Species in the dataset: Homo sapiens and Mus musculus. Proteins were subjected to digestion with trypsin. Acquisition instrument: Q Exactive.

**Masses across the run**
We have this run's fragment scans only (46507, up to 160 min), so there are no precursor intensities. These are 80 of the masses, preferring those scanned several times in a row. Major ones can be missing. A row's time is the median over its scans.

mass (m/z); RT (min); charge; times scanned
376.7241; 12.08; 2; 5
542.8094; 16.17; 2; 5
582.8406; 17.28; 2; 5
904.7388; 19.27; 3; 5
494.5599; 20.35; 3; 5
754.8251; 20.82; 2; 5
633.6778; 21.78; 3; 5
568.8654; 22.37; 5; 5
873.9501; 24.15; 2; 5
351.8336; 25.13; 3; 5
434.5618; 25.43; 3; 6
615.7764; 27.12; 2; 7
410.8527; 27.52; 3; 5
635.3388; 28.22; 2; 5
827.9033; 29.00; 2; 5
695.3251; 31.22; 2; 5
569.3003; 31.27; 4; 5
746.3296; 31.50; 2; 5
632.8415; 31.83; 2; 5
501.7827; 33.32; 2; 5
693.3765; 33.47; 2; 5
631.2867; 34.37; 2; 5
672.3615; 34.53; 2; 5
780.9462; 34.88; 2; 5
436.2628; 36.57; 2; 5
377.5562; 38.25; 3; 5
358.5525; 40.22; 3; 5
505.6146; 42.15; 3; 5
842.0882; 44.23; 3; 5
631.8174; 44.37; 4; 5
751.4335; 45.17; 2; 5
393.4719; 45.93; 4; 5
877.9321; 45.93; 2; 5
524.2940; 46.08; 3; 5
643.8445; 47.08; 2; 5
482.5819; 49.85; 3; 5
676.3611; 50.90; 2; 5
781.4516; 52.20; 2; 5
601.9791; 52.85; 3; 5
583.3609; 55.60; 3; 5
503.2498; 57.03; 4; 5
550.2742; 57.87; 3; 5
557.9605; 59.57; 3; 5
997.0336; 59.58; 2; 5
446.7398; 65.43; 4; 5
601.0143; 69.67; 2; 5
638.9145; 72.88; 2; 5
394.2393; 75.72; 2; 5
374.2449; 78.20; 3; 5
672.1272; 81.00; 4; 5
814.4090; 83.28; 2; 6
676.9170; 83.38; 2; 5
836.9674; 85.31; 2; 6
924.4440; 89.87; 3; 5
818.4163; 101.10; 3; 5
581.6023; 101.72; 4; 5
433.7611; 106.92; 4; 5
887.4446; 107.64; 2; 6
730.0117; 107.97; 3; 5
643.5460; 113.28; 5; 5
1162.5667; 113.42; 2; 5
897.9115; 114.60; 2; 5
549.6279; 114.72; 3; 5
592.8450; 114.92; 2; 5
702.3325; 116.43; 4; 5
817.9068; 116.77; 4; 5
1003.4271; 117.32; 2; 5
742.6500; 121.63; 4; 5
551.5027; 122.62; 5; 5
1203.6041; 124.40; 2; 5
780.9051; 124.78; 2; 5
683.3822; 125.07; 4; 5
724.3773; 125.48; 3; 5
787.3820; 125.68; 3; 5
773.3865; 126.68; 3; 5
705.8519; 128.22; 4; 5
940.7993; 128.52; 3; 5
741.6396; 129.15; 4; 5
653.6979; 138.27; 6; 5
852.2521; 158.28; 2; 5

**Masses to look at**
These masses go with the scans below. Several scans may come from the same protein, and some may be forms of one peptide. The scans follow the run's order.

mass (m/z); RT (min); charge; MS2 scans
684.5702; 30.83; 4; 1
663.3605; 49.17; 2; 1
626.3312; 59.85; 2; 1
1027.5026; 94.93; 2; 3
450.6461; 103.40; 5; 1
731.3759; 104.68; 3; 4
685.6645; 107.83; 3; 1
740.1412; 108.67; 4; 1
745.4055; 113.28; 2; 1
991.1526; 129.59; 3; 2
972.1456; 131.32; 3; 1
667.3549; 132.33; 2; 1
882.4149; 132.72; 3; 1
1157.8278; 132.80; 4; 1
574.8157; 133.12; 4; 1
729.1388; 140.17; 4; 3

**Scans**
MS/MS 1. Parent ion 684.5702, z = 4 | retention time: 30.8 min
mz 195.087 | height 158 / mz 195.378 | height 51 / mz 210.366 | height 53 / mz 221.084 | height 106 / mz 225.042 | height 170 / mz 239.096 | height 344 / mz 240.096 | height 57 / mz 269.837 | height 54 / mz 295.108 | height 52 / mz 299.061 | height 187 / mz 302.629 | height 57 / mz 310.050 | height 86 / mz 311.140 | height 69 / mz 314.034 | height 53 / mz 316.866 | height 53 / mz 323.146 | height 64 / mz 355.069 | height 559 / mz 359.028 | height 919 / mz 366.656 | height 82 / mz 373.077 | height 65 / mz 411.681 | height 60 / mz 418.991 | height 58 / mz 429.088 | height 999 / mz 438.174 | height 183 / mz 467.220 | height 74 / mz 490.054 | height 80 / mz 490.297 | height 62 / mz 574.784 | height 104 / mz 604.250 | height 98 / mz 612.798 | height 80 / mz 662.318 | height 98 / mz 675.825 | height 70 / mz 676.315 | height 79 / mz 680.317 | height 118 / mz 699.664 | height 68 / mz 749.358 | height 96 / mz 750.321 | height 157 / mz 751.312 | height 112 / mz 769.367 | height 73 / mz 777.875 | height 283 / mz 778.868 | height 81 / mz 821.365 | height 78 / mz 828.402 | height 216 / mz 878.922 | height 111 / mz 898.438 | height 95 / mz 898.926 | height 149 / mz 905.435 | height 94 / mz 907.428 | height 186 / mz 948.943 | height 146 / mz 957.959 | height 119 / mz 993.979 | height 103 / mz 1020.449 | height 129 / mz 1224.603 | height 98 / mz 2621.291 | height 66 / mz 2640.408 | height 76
Ion assignments: y4 at 490.297; y10 at 1224.603; y10²⁺ at 612.798; y13²⁺ at 749.358; y14²⁺ at 777.875; y15²⁺ at 828.402; y16²⁺ at 878.922; y17²⁺ at 907.428; y18²⁺ at 957.959; b2 at 195.087; b3 at 323.146; b4 at 438.174; b7 at 750.321; b8 at 821.365; y14-NH3²⁺ at 769.367; y17-H2O²⁺ at 898.438; y17-NH3²⁺ at 898.926; y18-H2O²⁺ at 948.943; b6-H2O at 604.250; b6-H2O²⁺ at 302.629; b7-H2O²⁺ at 366.656; parent-NH3⁴⁺ at 680.317
Putative IDs:
1) GHQDPSQATGTTGSSVSC[+57.0215]TEEKKQSK | probable

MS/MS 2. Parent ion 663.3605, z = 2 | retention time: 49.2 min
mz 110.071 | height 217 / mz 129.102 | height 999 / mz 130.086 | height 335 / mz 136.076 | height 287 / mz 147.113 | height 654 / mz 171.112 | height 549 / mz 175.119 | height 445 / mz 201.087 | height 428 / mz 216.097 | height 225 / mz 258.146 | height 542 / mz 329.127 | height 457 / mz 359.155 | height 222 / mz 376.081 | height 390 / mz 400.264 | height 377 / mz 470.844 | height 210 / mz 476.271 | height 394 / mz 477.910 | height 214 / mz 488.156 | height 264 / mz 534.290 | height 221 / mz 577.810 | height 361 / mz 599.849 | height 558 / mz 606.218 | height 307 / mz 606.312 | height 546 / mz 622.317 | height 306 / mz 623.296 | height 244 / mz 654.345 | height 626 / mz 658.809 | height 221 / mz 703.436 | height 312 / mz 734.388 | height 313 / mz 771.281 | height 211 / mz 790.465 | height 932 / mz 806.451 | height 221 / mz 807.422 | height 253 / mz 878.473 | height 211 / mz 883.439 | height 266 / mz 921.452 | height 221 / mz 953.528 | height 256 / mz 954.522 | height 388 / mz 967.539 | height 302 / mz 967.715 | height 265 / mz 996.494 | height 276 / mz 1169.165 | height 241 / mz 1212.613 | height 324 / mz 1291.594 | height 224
Ion assignments: y1 at 147.113; y4 at 476.271; y6 at 703.436; y7 at 790.465; y8 at 953.528; y9²⁺ at 534.290; y10²⁺ at 577.810; y11²⁺ at 606.312; b2 at 171.112; b3 at 258.146; y1-H2O at 129.102; y1-NH3 at 130.086; parent-NH3²⁺ at 654.345; imm Y at 136.076; y8+i at 954.522
Putative IDs:
1) IGSNYSVKTVEK isolated at M+1 | secure

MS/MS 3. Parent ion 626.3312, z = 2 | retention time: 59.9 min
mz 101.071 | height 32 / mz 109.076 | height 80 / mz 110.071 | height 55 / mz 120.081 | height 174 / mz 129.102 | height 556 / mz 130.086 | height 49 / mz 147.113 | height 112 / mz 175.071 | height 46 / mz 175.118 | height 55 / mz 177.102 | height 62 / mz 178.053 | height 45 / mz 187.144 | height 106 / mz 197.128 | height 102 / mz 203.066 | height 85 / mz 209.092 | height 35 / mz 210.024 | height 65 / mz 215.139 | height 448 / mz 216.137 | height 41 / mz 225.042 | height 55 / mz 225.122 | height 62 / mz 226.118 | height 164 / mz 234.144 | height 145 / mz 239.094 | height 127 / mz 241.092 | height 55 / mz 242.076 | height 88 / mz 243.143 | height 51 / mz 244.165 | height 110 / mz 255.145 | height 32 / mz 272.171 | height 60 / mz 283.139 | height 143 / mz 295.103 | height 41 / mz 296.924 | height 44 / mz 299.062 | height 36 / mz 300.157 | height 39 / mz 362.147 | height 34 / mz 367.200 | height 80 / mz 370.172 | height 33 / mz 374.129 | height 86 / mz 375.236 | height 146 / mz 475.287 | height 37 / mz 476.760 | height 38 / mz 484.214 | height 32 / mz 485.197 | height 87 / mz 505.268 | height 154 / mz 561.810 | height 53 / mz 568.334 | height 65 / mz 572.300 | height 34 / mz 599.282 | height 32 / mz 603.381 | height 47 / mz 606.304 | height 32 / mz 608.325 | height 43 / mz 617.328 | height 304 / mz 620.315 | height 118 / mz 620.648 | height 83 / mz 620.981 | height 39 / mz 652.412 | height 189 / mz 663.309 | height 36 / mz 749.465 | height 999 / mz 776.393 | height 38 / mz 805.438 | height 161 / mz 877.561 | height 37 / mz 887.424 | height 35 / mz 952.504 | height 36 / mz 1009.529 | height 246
Ion assignments: y1 at 147.113; y2 at 234.144; y4 at 475.287; y5 at 603.381; y7 at 805.438; y8 at 952.504; y8²⁺ at 476.760; y9 at 1009.529; y9²⁺ at 505.268; y10²⁺ at 561.810; b3 at 300.157; y1-H2O at 129.102; y1-NH3 at 130.086; y2-H2O at 216.137; b2-H2O at 225.122; b8-H2O at 887.424; a2 at 215.139; parent-H2O²⁺ at 617.328; imm Q at 101.071; imm F at 120.081
Putative IDs:
1) EIGFSDKQISK | secure

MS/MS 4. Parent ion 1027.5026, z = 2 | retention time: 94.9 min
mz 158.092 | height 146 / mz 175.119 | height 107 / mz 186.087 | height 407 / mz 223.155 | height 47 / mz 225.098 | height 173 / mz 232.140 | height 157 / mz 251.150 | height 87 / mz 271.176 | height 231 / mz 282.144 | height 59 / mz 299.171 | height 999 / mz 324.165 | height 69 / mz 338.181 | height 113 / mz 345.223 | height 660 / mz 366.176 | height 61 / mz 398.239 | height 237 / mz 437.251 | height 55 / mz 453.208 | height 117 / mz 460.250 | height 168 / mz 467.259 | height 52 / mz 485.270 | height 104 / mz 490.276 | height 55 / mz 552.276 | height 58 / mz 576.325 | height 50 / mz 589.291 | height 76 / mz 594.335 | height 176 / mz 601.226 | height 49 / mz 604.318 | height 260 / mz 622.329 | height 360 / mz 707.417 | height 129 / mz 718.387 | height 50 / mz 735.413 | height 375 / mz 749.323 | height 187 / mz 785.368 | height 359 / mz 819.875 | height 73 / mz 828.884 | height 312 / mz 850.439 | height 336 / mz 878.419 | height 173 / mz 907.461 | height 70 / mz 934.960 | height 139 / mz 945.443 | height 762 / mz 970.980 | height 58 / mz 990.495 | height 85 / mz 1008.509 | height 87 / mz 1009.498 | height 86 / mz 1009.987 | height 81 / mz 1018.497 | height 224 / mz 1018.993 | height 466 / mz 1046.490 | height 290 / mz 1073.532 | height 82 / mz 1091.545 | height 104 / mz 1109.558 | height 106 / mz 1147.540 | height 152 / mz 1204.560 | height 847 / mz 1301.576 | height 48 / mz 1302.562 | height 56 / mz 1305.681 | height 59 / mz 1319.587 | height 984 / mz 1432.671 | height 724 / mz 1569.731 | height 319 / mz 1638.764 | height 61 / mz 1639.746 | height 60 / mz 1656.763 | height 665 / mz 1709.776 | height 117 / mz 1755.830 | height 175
Ion assignments: y1 at 175.119; y2 at 232.140; y3 at 345.223; y4 at 460.250; y5 at 589.291; y6 at 749.323; y8 at 945.443; y9 at 1046.490; y10 at 1147.540; y11 at 1204.560; y12 at 1319.587; y13 at 1432.671; y14 at 1569.731; y14²⁺ at 785.368; y15 at 1656.763; y15²⁺ at 828.884; y16 at 1755.830; y16²⁺ at 878.419; y17²⁺ at 934.960; b2 at 186.087; b3 at 299.171; b4 at 398.239; b5 at 485.270; b6 at 622.329; b7 at 735.413; b8 at 850.439; b9 at 907.461; b10 at 1008.509; b11 at 1109.558; b13 at 1305.681; b16 at 1709.776; y12-H2O at 1301.576; y12-NH3 at 1302.562; y15-H2O at 1638.764; y15-NH3 at 1639.746; y15-H2O²⁺ at 819.875; b3-NH3 at 282.144; b5-H2O at 467.259; b6-H2O at 604.318; b7-NH3 at 718.387; b10-H2O at 990.495; b11-H2O at 1091.545; a2 at 158.092; a3 at 271.176; a6 at 594.335; a7 at 707.417; parent-H2O²⁺ at 1018.497; parent-NH3²⁺ at 1018.993; int(HL-CO) at 223.155; int(SH) at 225.098; int(HL) at 251.150; int(VSH) at 324.165; int(SHL) at 338.181; int(HLD) at 366.176; int(LVSH) at 437.251; int(SHLD) at 453.208; int(PVC[+57.0215]ED) at 601.226
Putative IDs:
1) NALVSHLDGTTPVC[+57.0215]EDIGR | secure

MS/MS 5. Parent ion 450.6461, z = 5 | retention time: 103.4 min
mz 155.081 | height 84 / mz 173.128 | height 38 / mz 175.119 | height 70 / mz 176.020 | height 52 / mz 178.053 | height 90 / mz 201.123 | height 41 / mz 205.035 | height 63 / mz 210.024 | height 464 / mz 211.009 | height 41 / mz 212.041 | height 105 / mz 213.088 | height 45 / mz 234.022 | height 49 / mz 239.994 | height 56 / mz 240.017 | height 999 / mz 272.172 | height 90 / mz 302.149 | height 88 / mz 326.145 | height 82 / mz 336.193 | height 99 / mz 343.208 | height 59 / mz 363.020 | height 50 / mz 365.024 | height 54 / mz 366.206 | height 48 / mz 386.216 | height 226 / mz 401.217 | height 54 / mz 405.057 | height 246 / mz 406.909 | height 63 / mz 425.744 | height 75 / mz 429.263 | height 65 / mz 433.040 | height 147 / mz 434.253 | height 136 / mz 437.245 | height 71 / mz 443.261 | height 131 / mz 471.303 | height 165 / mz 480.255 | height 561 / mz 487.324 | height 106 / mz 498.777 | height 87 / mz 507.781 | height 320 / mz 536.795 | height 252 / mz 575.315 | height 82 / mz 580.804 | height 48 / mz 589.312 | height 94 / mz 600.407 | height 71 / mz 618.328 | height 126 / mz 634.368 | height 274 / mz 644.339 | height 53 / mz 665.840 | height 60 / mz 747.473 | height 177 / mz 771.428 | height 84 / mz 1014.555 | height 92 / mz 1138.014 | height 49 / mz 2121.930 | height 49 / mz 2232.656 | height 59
Ion assignments: y1 at 175.119; y2 at 272.172; y3 at 343.208; y4 at 471.303; y5 at 634.368; y6 at 771.428; y6²⁺ at 386.216; y8²⁺ at 480.255; y9²⁺ at 536.795; y10²⁺ at 618.328; b6²⁺ at 336.193; b8²⁺ at 443.261; b9 at 1014.555; b9²⁺ at 507.781; b10²⁺ at 589.312; b8-H2O²⁺ at 434.253; b9-H2O²⁺ at 498.777; b10-NH3²⁺ at 580.804; int(LS-CO) at 173.128; int(LS) at 201.123; int(STH) at 326.145
Putative IDs:
1) KLSRADLTEYLSTHYKAPR | secure

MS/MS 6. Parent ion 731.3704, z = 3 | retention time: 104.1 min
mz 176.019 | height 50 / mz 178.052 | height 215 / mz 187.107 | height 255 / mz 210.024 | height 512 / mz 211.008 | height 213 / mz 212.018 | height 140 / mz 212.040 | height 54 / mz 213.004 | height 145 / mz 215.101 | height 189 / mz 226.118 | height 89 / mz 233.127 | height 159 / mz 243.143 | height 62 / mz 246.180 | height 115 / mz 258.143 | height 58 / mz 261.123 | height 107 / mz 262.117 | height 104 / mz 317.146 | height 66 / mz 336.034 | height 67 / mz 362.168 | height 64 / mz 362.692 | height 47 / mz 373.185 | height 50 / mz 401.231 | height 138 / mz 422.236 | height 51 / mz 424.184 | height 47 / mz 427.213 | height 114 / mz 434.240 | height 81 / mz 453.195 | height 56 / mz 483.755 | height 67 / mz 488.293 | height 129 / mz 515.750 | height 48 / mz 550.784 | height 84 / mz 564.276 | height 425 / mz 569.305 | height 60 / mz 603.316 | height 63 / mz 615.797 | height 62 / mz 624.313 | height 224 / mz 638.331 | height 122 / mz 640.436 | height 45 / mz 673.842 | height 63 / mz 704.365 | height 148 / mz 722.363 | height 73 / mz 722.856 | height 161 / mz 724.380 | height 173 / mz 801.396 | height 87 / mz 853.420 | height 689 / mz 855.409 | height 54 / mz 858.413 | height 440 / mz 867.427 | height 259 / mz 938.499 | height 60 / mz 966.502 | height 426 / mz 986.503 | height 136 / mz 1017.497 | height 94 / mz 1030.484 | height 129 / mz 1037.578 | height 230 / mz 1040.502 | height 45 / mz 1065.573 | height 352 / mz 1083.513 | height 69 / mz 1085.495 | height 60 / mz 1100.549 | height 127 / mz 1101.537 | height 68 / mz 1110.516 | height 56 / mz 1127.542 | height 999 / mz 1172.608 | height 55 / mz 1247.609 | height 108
Ion assignments: y4 at 488.293; y5 at 603.316; y6 at 704.365; y7 at 867.427; y8 at 1030.484; y8²⁺ at 515.750; y9 at 1127.542; y9²⁺ at 564.276; b3 at 401.231; b6 at 724.380; b6²⁺ at 362.692; b7 at 853.420; b7²⁺ at 427.213; b8 at 966.502; b8²⁺ at 483.755; b9 at 1065.573; y9-NH3 at 1110.516; a9 at 1037.578; int(PY-CO) at 233.127; int(KN) at 243.143; int(PY) at 261.123; int(PYY) at 424.184; int(PPEE) at 453.195
Putative IDs:
1) RMLPPEELVPYYTDAKNR | probable
Probable co-eluting peptide: GSATKDFSVFFQK [z=2] - b4 at 317.146; y3 at 422.236; y4 at 569.305; y8 at 1017.497; b10 at 1040.502

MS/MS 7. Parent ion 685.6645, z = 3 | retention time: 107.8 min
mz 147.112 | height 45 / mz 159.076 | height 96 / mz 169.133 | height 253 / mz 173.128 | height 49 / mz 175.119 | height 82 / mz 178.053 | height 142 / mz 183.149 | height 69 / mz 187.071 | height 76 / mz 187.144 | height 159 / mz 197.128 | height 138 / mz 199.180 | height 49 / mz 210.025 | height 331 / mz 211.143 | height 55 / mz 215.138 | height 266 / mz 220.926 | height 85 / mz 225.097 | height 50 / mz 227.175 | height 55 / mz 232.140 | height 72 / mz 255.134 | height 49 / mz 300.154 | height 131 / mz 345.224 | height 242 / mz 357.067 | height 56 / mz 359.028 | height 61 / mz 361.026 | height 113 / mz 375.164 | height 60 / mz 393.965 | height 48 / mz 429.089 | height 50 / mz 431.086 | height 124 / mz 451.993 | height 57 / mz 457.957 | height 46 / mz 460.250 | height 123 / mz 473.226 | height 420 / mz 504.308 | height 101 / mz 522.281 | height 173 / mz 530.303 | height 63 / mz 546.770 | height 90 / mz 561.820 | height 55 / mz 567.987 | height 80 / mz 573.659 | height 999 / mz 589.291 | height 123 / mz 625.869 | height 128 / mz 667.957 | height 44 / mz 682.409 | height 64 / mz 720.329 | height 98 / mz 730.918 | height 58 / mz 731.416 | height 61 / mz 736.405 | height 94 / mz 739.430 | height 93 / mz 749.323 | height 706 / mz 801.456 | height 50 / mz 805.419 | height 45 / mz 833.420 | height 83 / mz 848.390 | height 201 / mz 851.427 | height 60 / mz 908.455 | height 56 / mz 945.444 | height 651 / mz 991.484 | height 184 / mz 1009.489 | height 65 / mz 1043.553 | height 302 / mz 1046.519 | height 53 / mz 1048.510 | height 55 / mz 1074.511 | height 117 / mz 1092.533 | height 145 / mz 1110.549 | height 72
Against scan 4, this peptide measures about 0.98 Da heavier. The peaks in common include scan 4's y1, y2, y3, y4, y5, y6 and y8. Moved by the same mass: scan 4's b2 to 187.071, b3 to 300.154, b8 to 851.427, b10 to 1009.489, b11 to 1110.549.
Ion assignments: y1 at 175.119; y2 at 232.140; y3 at 345.224; y4 at 460.250; y5 at 589.291; y6 at 749.323; y6²⁺ at 375.164; y7 at 848.390; y8 at 945.444; y8²⁺ at 473.226; b2 at 187.071; b3 at 300.154; b8 at 851.427; b10 at 1009.489; b11 at 1110.549; b8-H2O at 833.420; b10-H2O at 991.484; b11-H2O at 1092.533; b11-H2O²⁺ at 546.770; a2 at 159.076; int(PV-CO) at 169.133; int(PV) at 197.128; int(SH) at 225.097
Putative IDs:
1) N[+0.9840]ALVSHLDGTTPVC[+57.0215]EDIGR | secure

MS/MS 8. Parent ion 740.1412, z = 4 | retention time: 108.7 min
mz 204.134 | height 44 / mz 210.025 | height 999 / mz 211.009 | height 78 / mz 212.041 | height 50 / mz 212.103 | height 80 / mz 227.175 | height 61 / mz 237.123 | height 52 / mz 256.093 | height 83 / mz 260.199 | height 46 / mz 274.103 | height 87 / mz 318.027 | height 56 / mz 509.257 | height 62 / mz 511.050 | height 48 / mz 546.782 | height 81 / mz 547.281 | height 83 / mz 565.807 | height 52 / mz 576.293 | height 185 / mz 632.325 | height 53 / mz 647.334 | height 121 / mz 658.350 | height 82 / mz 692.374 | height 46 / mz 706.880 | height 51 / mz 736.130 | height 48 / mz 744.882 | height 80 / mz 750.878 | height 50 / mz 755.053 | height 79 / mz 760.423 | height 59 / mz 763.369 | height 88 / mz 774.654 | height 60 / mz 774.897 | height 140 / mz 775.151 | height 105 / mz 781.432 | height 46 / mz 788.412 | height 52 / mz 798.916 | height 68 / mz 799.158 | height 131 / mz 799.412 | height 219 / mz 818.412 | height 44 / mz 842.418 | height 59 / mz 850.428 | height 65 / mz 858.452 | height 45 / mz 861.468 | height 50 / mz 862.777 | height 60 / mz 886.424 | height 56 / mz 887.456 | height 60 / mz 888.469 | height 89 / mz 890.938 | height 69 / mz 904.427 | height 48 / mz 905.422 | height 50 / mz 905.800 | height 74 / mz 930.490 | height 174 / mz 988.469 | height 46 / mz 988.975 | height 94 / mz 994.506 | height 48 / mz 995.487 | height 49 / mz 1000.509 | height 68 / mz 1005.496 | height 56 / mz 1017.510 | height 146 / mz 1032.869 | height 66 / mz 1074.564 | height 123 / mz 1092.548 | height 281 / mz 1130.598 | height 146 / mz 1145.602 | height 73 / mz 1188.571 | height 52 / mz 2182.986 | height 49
Ion assignments: y2 at 260.199; y7 at 760.423; y8 at 888.469; y10 at 1074.564; y11 at 1145.602; b8 at 930.490; b10 at 1130.598; b10²⁺ at 565.807; b13²⁺ at 744.882; b15²⁺ at 850.428
Putative IDs:
1) AMKEENVKTVLMNPNIASVQTNEVGLK | probable

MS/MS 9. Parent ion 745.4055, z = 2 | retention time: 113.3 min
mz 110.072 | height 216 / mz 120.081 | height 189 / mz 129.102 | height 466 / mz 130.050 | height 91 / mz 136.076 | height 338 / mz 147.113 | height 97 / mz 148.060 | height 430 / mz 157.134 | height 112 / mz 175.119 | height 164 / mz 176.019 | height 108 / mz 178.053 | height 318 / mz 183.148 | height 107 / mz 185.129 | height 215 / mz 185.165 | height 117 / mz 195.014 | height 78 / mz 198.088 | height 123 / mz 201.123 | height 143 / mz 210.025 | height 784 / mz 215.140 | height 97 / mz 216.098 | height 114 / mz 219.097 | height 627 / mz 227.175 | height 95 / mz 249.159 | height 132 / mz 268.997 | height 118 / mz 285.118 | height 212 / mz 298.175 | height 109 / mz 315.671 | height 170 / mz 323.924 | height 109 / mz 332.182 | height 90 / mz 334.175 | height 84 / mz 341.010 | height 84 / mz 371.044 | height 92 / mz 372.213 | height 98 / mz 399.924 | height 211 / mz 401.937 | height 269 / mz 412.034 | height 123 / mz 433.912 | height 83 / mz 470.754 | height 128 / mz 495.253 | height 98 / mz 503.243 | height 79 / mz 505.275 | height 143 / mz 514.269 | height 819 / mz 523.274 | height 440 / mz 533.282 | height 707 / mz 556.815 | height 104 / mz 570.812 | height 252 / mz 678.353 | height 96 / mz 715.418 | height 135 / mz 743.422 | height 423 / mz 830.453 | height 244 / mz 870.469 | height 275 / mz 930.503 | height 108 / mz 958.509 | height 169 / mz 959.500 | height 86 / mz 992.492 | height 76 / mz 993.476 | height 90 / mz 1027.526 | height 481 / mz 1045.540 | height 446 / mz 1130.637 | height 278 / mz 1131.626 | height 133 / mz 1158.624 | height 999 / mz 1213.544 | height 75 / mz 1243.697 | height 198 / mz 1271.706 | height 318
Ion assignments: y1 at 148.060; y2 at 219.097; y3 at 332.182; b4 at 533.282; b6 at 743.422; b6²⁺ at 372.213; b7 at 830.453; b8 at 958.509; b9 at 1045.540; b9²⁺ at 523.274; b10 at 1158.624; b11 at 1271.706; y1-H2O at 130.050; b8-H2O²⁺ at 470.754; b9-H2O at 1027.526; b9-H2O²⁺ at 514.269; b10-H2O²⁺ at 570.812; a10 at 1130.637; int(LA-CO) at 157.134; int(LA) at 185.129; int(SQ-H2O) at 198.088; int(LS) at 201.123; int(SQ) at 216.098; int(LL) at 227.175; int(PLS) at 298.175; imm F at 120.081
Putative IDs:
1) RTFQPLSQSLLAE | secure

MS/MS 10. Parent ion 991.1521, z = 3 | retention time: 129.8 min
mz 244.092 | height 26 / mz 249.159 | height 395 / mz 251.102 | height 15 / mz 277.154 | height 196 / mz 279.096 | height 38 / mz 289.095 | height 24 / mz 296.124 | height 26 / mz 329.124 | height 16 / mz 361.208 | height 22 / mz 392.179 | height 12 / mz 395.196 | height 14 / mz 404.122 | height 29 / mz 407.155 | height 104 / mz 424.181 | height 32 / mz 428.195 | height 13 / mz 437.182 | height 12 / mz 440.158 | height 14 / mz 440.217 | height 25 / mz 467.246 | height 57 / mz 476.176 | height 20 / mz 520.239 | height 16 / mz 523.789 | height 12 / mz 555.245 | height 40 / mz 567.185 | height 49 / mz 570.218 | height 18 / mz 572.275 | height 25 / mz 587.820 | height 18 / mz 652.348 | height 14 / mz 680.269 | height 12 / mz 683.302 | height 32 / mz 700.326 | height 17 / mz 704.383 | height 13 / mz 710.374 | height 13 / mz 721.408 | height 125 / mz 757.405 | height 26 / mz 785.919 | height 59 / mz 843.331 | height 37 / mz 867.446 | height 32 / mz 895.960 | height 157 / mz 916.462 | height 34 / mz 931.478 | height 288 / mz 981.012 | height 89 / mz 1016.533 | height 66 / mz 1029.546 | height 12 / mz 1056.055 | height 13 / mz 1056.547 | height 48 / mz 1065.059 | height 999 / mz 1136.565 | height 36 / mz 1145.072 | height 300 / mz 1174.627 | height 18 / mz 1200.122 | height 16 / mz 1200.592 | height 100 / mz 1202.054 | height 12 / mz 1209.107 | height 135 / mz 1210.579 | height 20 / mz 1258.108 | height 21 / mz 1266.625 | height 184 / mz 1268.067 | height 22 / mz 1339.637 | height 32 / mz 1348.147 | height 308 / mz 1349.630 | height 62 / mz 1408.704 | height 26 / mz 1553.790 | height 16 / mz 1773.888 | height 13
Ion assignments: y5 at 721.408; y5²⁺ at 361.208; y7²⁺ at 467.246; y8²⁺ at 523.789; y9 at 1174.627; y9²⁺ at 587.820; y12²⁺ at 757.405; y13²⁺ at 785.919; y14²⁺ at 867.446; y15²⁺ at 895.960; y16²⁺ at 931.478; y17²⁺ at 981.012; y18²⁺ at 1016.533; y19²⁺ at 1065.059; y20²⁺ at 1145.072; y21²⁺ at 1209.107; y22²⁺ at 1266.625; y23²⁺ at 1348.147; b2 at 277.154; b3 at 440.217; b4 at 555.245; b5 at 683.302; b6 at 843.331; y5-NH3 at 704.383; y7-NH3 at 916.462; y8-NH3 at 1029.546; y13-NH3 at 1553.790; y15-NH3 at 1773.888; y19-H2O²⁺ at 1056.055; y19-NH3²⁺ at 1056.547; y20-NH3²⁺ at 1136.565; y21-NH3²⁺ at 1200.592; y22-NH3²⁺ at 1258.108; y23-NH3²⁺ at 1339.637; a2 at 249.159; int(DQ) at 244.092; int(YD-CO) at 251.102; int(YD) at 279.096; int(QC[+57.0215]) at 289.095; int(C[+57.0215]PA) at 329.124; int(IYD) at 392.179; int(DQC[+57.0215]) at 404.122; int(YDQ) at 407.155; int(C[+57.0215]PAV) at 428.195; int(IYDQ) at 520.239; int(YDQC[+57.0215]) at 567.185
Putative IDs:
1) YIYDQC[+57.0215]PAVAGYGPIEQLPDYNRIR | secure

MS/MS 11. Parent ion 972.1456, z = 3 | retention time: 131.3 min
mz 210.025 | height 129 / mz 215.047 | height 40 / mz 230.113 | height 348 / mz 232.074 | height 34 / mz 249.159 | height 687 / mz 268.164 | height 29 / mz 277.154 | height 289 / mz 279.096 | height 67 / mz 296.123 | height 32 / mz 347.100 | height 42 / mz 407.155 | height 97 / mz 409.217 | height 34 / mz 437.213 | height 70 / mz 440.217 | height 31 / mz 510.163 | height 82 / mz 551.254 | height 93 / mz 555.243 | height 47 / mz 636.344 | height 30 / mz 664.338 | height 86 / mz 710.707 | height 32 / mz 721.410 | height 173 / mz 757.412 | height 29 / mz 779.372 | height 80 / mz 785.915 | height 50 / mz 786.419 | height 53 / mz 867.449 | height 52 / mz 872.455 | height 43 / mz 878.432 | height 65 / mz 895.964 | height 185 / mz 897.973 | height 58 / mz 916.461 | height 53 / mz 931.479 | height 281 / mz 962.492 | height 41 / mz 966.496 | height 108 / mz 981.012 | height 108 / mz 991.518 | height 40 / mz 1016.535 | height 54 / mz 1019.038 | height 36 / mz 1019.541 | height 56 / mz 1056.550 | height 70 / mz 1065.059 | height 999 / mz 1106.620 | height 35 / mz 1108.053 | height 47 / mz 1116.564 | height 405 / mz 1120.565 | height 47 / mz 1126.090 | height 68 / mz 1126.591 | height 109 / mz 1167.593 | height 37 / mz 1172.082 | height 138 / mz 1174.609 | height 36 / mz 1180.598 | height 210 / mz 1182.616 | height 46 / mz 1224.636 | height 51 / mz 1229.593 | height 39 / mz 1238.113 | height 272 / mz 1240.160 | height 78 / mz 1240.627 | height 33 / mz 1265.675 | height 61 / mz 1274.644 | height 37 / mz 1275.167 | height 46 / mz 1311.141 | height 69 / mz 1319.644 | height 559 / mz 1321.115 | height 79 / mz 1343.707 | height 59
Relative to scan 10, the neutral mass is about 57.02 Da lighter. The peaks in common include that scan's y12²⁺, y13²⁺, y14²⁺, y15²⁺, y16²⁺, y17²⁺, y18²⁺ and y19²⁺. Moved by the same mass, divided by the ion's charge: that scan's y20²⁺ to 1116.564, y21²⁺ to 1180.598, y22²⁺ to 1238.113, y23²⁺ to 1319.644.
Ion assignments: y5 at 721.410; y12²⁺ at 757.412; y13²⁺ at 785.915; y14²⁺ at 867.449; y15²⁺ at 895.964; y16²⁺ at 931.479; y17²⁺ at 981.012; y18²⁺ at 1016.535; y19²⁺ at 1065.059; y20²⁺ at 1116.564; y21²⁺ at 1180.598; y22²⁺ at 1238.113; y23²⁺ at 1319.644; b2 at 277.154; b3 at 440.217; b4 at 555.243; y7-NH3 at 916.461; y19-NH3²⁺ at 1056.550; y20-NH3²⁺ at 1108.053; y21-NH3²⁺ at 1172.082; y22-NH3²⁺ at 1229.593; y23-NH3²⁺ at 1311.141; a2 at 249.159; int(QC) at 232.074; int(PAV) at 268.164; int(YD) at 279.096; int(DQC) at 347.100; int(YDQ) at 407.155; int(YDQC) at 510.163; y13²⁺+i at 786.419
Putative IDs:
1) YIYDQCPAVAGYGPIEQLPDYNRIR | secure

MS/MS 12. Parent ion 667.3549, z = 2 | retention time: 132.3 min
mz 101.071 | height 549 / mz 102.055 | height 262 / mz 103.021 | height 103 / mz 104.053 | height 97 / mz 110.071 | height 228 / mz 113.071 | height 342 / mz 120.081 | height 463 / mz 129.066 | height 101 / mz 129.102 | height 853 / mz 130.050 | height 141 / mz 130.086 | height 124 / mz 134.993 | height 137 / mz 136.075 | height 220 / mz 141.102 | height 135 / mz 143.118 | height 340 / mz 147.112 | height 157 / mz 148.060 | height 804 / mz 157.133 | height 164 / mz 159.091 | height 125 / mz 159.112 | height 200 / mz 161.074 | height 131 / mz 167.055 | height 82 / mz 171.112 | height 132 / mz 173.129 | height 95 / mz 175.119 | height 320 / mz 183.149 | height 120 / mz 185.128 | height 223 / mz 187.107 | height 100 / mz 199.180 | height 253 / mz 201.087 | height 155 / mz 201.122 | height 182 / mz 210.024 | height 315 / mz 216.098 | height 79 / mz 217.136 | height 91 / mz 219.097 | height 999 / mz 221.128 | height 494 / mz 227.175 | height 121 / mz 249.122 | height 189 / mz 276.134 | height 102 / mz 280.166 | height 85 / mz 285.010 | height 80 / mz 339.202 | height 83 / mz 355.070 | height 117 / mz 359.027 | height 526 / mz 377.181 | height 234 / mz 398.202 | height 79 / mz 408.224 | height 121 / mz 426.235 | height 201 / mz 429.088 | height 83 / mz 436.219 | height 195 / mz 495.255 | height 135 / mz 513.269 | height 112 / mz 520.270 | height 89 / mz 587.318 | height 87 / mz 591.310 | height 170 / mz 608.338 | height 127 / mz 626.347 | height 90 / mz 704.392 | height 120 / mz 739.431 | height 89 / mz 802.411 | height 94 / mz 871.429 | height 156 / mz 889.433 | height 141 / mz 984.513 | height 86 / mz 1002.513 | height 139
Against scan 9, the neutral mass is about 156.10 Da lighter. Recurring here: that scan's y1 and y2. Shifted by that mass: scan 9's b4 to 377.181 (b3 here), b6 to 587.318 (b5 here), b8 to 802.411 (b7 here), b9 to 889.433 (b8 here), b10 to 1002.513 (b9 here).
Ion assignments: y1 at 148.060; y2 at 219.097; b2 at 249.122; b3 at 377.181; b5 at 587.318; b7 at 802.411; b8 at 889.433; b9 at 1002.513; y1-H2O at 130.050; y2-H2O at 201.087; b8-H2O at 871.429; b9-H2O at 984.513; a2 at 221.128; int(QPL) at 339.202; int(QPLS) at 426.235; int(PLSQS) at 513.269; int(PLSQSL) at 626.347; imm Q at 101.071; imm E at 102.055; imm F at 120.081
Putative IDs:
1) TFQPLSQSLLAE | secure

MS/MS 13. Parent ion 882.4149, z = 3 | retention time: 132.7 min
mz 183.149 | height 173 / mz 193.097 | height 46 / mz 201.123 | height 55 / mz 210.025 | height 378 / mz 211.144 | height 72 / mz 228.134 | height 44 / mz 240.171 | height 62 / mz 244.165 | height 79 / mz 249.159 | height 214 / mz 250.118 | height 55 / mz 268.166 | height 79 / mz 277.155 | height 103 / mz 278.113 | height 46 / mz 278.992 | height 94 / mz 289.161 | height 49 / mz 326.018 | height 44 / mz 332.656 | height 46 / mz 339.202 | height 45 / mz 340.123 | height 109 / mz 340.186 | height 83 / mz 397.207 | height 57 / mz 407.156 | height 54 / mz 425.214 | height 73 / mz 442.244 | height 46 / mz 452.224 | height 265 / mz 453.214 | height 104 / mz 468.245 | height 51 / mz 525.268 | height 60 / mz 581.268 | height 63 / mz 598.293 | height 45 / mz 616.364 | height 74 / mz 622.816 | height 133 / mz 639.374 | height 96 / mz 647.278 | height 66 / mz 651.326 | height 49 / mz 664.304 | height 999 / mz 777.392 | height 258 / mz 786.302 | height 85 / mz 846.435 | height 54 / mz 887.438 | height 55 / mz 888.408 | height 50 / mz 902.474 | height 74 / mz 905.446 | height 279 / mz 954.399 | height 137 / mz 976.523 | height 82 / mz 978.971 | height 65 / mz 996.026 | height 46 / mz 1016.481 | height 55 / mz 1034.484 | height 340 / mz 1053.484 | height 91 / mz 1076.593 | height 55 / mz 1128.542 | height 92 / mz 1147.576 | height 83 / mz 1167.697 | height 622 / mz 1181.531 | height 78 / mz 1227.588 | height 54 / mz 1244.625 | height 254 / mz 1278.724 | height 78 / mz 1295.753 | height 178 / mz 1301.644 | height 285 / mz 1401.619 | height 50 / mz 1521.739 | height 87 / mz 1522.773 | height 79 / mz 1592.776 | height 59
Against scan 11, the neutral mass is about 269.19 Da lighter. Recurring here: scan 11's b2. Moved by the same mass, divided by the ion's charge: that scan's y5 to 452.224 (y3 here), y12²⁺ to 622.816 (y10²⁺ here), y13²⁺ to 651.326 (y11²⁺ here), y17²⁺ to 846.435 (y15²⁺ here).
Ion assignments: y2 at 289.161; y3 at 452.224; y5 at 664.304; y5²⁺ at 332.656; y6 at 777.392; y7 at 905.446; y8 at 1034.484; y9 at 1147.576; y10 at 1244.625; y10²⁺ at 622.816; y11 at 1301.644; y11²⁺ at 651.326; y13 at 1521.739; y14 at 1592.776; y15²⁺ at 846.435; b2 at 277.155; b6 at 786.302; b8 at 954.399; b9 at 1053.484; b11 at 1181.531; b13 at 1401.619; y5-NH3 at 647.278; y7-H2O at 887.438; y7-NH3 at 888.408; y8-H2O at 1016.481; y10-NH3 at 1227.588; a2 at 249.159; int(PI-CO) at 183.149; int(PI) at 211.144; int(VAG) at 228.134; int(YN-CO) at 250.118; int(PAV) at 268.166; int(YN) at 278.113; int(QLP) at 339.202; int(PIE) at 340.186; int(GPIE) at 397.207; int(YDQ) at 407.156; int(PIEQ) at 468.245
Putative IDs:
1) YIYDQCPAVAGYGPIEQLPDYNR | secure

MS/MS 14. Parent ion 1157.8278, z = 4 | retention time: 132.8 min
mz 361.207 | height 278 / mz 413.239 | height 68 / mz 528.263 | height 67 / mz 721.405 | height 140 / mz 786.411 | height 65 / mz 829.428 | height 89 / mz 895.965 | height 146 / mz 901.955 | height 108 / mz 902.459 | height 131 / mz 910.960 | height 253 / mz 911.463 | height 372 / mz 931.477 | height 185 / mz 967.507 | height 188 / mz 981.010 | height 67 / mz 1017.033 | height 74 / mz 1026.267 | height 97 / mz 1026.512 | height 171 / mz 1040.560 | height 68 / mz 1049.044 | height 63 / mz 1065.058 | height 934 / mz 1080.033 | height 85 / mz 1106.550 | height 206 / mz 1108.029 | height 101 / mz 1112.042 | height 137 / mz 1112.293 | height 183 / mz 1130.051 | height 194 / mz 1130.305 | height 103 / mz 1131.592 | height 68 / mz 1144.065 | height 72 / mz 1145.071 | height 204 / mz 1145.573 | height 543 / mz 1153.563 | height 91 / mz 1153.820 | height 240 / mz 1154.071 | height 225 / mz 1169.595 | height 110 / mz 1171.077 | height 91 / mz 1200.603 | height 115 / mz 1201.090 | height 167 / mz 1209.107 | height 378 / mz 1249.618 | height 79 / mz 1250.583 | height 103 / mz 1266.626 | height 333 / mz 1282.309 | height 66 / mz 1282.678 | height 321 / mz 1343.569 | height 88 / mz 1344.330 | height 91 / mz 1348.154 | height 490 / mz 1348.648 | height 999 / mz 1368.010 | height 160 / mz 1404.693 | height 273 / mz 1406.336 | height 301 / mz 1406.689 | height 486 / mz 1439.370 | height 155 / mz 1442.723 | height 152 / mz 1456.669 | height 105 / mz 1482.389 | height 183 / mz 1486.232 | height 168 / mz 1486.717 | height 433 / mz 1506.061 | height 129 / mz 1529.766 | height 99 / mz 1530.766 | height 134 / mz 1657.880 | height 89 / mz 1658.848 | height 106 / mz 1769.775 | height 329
Relative to scan 10, the neutral mass is about 1656.85 Da heavier. Shared peaks include scan 10's y15²⁺, y16²⁺, y17²⁺, y19²⁺, y20²⁺, y21²⁺, y22²⁺ and y23²⁺.
Ion assignments: y5 at 721.405; y5²⁺ at 361.207; y15²⁺ at 895.965; y16²⁺ at 931.477; y17²⁺ at 981.010; y19²⁺ at 1065.058; y20²⁺ at 1145.071; y21²⁺ at 1209.107; y22²⁺ at 1266.626; y23²⁺ at 1348.154; y24²⁺ at 1404.693; y25²⁺ at 1486.232; b4 at 413.239; b5 at 528.263; b10 at 1040.560; b11 at 1169.595; b12 at 1282.678; b13 at 1442.723; b14 at 1529.766; b15 at 1657.880; b15²⁺ at 829.428; b16²⁺ at 910.960; b17²⁺ at 967.507; b18²⁺ at 1049.044; b19²⁺ at 1106.550; b21²⁺ at 1250.583; y21-NH3²⁺ at 1200.603; b16-H2O²⁺ at 901.955; b16-NH3²⁺ at 902.459; parent-NH3⁴⁺ at 1153.563; b16²⁺+i at 911.463; y20²⁺+i at 1145.573; parent-NH3⁴⁺+i at 1153.820; parent-NH3⁴⁺+2i at 1154.071; y23²⁺+i at 1348.648; b14+i at 1530.766
Putative IDs:
1) IAEVDASVVREIC[+57.0215]SKYIYDQC[+57.0215]PAVAGYGPIEQLPDYNRIR | probable

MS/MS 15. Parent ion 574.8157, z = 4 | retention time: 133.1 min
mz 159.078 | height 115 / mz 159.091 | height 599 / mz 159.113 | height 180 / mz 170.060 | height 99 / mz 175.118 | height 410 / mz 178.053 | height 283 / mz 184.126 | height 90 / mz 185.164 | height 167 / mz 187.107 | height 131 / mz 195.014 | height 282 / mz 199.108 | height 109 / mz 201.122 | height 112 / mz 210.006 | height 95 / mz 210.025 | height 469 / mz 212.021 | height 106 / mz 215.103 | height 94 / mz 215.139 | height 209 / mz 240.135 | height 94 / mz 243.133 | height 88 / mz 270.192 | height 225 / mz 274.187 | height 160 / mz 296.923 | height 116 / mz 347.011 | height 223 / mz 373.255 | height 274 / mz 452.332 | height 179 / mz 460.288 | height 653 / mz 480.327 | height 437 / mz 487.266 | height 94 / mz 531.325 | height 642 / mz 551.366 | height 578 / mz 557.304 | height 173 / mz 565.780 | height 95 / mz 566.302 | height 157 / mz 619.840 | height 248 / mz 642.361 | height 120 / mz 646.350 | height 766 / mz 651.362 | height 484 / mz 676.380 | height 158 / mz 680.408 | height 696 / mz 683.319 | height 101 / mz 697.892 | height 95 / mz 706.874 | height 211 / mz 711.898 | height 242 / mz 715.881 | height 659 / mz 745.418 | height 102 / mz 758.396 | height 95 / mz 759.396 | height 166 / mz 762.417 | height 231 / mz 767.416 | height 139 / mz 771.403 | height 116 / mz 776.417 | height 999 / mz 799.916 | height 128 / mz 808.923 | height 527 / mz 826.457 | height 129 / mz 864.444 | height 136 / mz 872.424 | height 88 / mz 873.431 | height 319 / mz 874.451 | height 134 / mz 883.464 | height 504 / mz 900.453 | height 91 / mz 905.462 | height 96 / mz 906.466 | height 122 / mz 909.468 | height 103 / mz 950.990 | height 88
Ion assignments: y1 at 175.118; y2 at 274.187; y3 at 373.255; y4 at 460.288; y5 at 531.325; y6 at 646.350; y7 at 745.418; y12²⁺ at 651.362; y13²⁺ at 715.881; y14²⁺ at 808.923; b2 at 270.192; b3²⁺ at 184.126; b4 at 480.327; b5 at 551.366; b6 at 680.408; b10²⁺ at 619.840; b11²⁺ at 676.380; b12²⁺ at 711.898; b13²⁺ at 776.417; b15²⁺ at 883.464; y12-H2O²⁺ at 642.361; y13-H2O²⁺ at 706.874; y14-H2O²⁺ at 799.916; y15-H2O²⁺ at 864.444; y16-NH3²⁺ at 900.453; b13-H2O²⁺ at 767.416; a4 at 452.332; int(AS) at 159.078; int(SV-CO) at 159.113; int(SV) at 187.107; int(VD) at 215.103; imm W at 159.091
Putative IDs:
1) RIPLAEWESRIAEVDASVVR | secure

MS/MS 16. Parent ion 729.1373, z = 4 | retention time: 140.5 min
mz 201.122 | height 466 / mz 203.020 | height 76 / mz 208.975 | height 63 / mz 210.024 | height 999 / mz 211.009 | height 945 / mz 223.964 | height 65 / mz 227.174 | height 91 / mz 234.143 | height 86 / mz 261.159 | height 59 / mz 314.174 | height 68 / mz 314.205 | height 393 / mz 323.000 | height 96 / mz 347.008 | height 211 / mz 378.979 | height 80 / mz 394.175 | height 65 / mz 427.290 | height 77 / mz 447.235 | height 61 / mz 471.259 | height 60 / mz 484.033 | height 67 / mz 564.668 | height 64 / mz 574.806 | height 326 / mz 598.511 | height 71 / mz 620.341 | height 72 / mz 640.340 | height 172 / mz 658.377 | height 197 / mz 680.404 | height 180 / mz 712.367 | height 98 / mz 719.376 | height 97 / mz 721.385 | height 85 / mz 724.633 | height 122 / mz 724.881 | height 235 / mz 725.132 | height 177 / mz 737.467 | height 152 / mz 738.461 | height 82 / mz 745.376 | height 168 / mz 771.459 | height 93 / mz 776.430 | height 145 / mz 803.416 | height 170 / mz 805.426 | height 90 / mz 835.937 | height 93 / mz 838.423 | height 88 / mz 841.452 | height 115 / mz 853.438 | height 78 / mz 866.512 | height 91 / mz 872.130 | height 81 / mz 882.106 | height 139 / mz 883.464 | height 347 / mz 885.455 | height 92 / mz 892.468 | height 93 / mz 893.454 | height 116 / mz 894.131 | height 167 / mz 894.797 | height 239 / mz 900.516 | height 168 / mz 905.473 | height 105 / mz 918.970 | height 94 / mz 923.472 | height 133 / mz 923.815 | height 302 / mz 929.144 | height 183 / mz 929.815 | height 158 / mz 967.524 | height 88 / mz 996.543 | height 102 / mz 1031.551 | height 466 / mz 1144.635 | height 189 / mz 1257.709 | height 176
Compared with scan 15, this peptide measures about 617.29 Da heavier. Recurring here: scan 15's b6, b13²⁺ and b15²⁺.
Ion assignments: y2 at 234.143; y3 at 394.175; y10²⁺ at 574.806; y15²⁺ at 838.423; y17³⁺ at 640.340; y19³⁺ at 745.376; y23³⁺ at 882.106; b6 at 680.404; b13²⁺ at 776.430; b15²⁺ at 883.464; b16²⁺ at 918.970; b23³⁺ at 894.131; parent-H2O⁴⁺ at 724.633; parent-NH3⁴⁺ at 724.881; parent-NH3⁴⁺+i at 725.132
Putative IDs:
1) RIPLAEWESRIAEVDASVVREIC[+57.0215]SK | probable

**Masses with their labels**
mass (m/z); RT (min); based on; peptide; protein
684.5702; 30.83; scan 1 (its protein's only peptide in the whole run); GHQDPSQATGTTGSSVSC[+57.0215]TEEKKQSK; FAM210B (rests on one peptide)
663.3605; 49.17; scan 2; IGSNYSVKTVEK isolated at M+1; SQOR
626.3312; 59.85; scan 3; EIGFSDKQISK; CPS1
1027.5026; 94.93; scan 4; NALVSHLDGTTPVC[+57.0215]EDIGR; UQCRC1
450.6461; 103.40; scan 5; KLSRADLTEYLSTHYKAPR; UQCRC1
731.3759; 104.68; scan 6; RMLPPEELVPYYTDAKNR; MRPL15
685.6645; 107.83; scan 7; N[+0.9840]ALVSHLDGTTPVC[+57.0215]EDIGR; UQCRC1
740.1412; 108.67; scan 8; AMKEENVKTVLMNPNIASVQTNEVGLK; CPS1
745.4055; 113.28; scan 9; RTFQPLSQSLLAE; PTCD2
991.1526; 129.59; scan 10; YIYDQC[+57.0215]PAVAGYGPIEQLPDYNRIR; UQCRC1
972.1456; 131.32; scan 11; YIYDQCPAVAGYGPIEQLPDYNRIR; UQCRC1
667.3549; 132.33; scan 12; TFQPLSQSLLAE; PTCD2
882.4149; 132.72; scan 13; YIYDQCPAVAGYGPIEQLPDYNR; UQCRC1
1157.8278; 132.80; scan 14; IAEVDASVVREIC[+57.0215]SKYIYDQC[+57.0215]PAVAGYGPIEQLPDYNRIR; UQCRC1
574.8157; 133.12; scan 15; RIPLAEWESRIAEVDASVVR; UQCRC1
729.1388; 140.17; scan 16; RIPLAEWESRIAEVDASVVREIC[+57.0215]SK; UQCRC1

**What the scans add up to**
- Scans 3 and 8: 2 peptides of Carbamoyl-phosphate synthase [ammonia], mitochondrial (CPS1, P31327). These scans cover residues 451-477 and 909-919 of its 1500 residues.
- Scans 4, 5, 7, 10, 11, 13, 14, 15 and 16: 7 peptides of Cytochrome b-c1 complex subunit 1, mitochondrial (UQCRC1, P31930). These scans cover residues 210-228, 397-415 and 423-472 of its 480 residues.
- Scans 9 and 12: 2 peptides of Pentatricopeptide repeat-containing protein 2, mitochondrial (PTCD2, Q8WV60). These scans cover residues 376-388 of its 388 residues.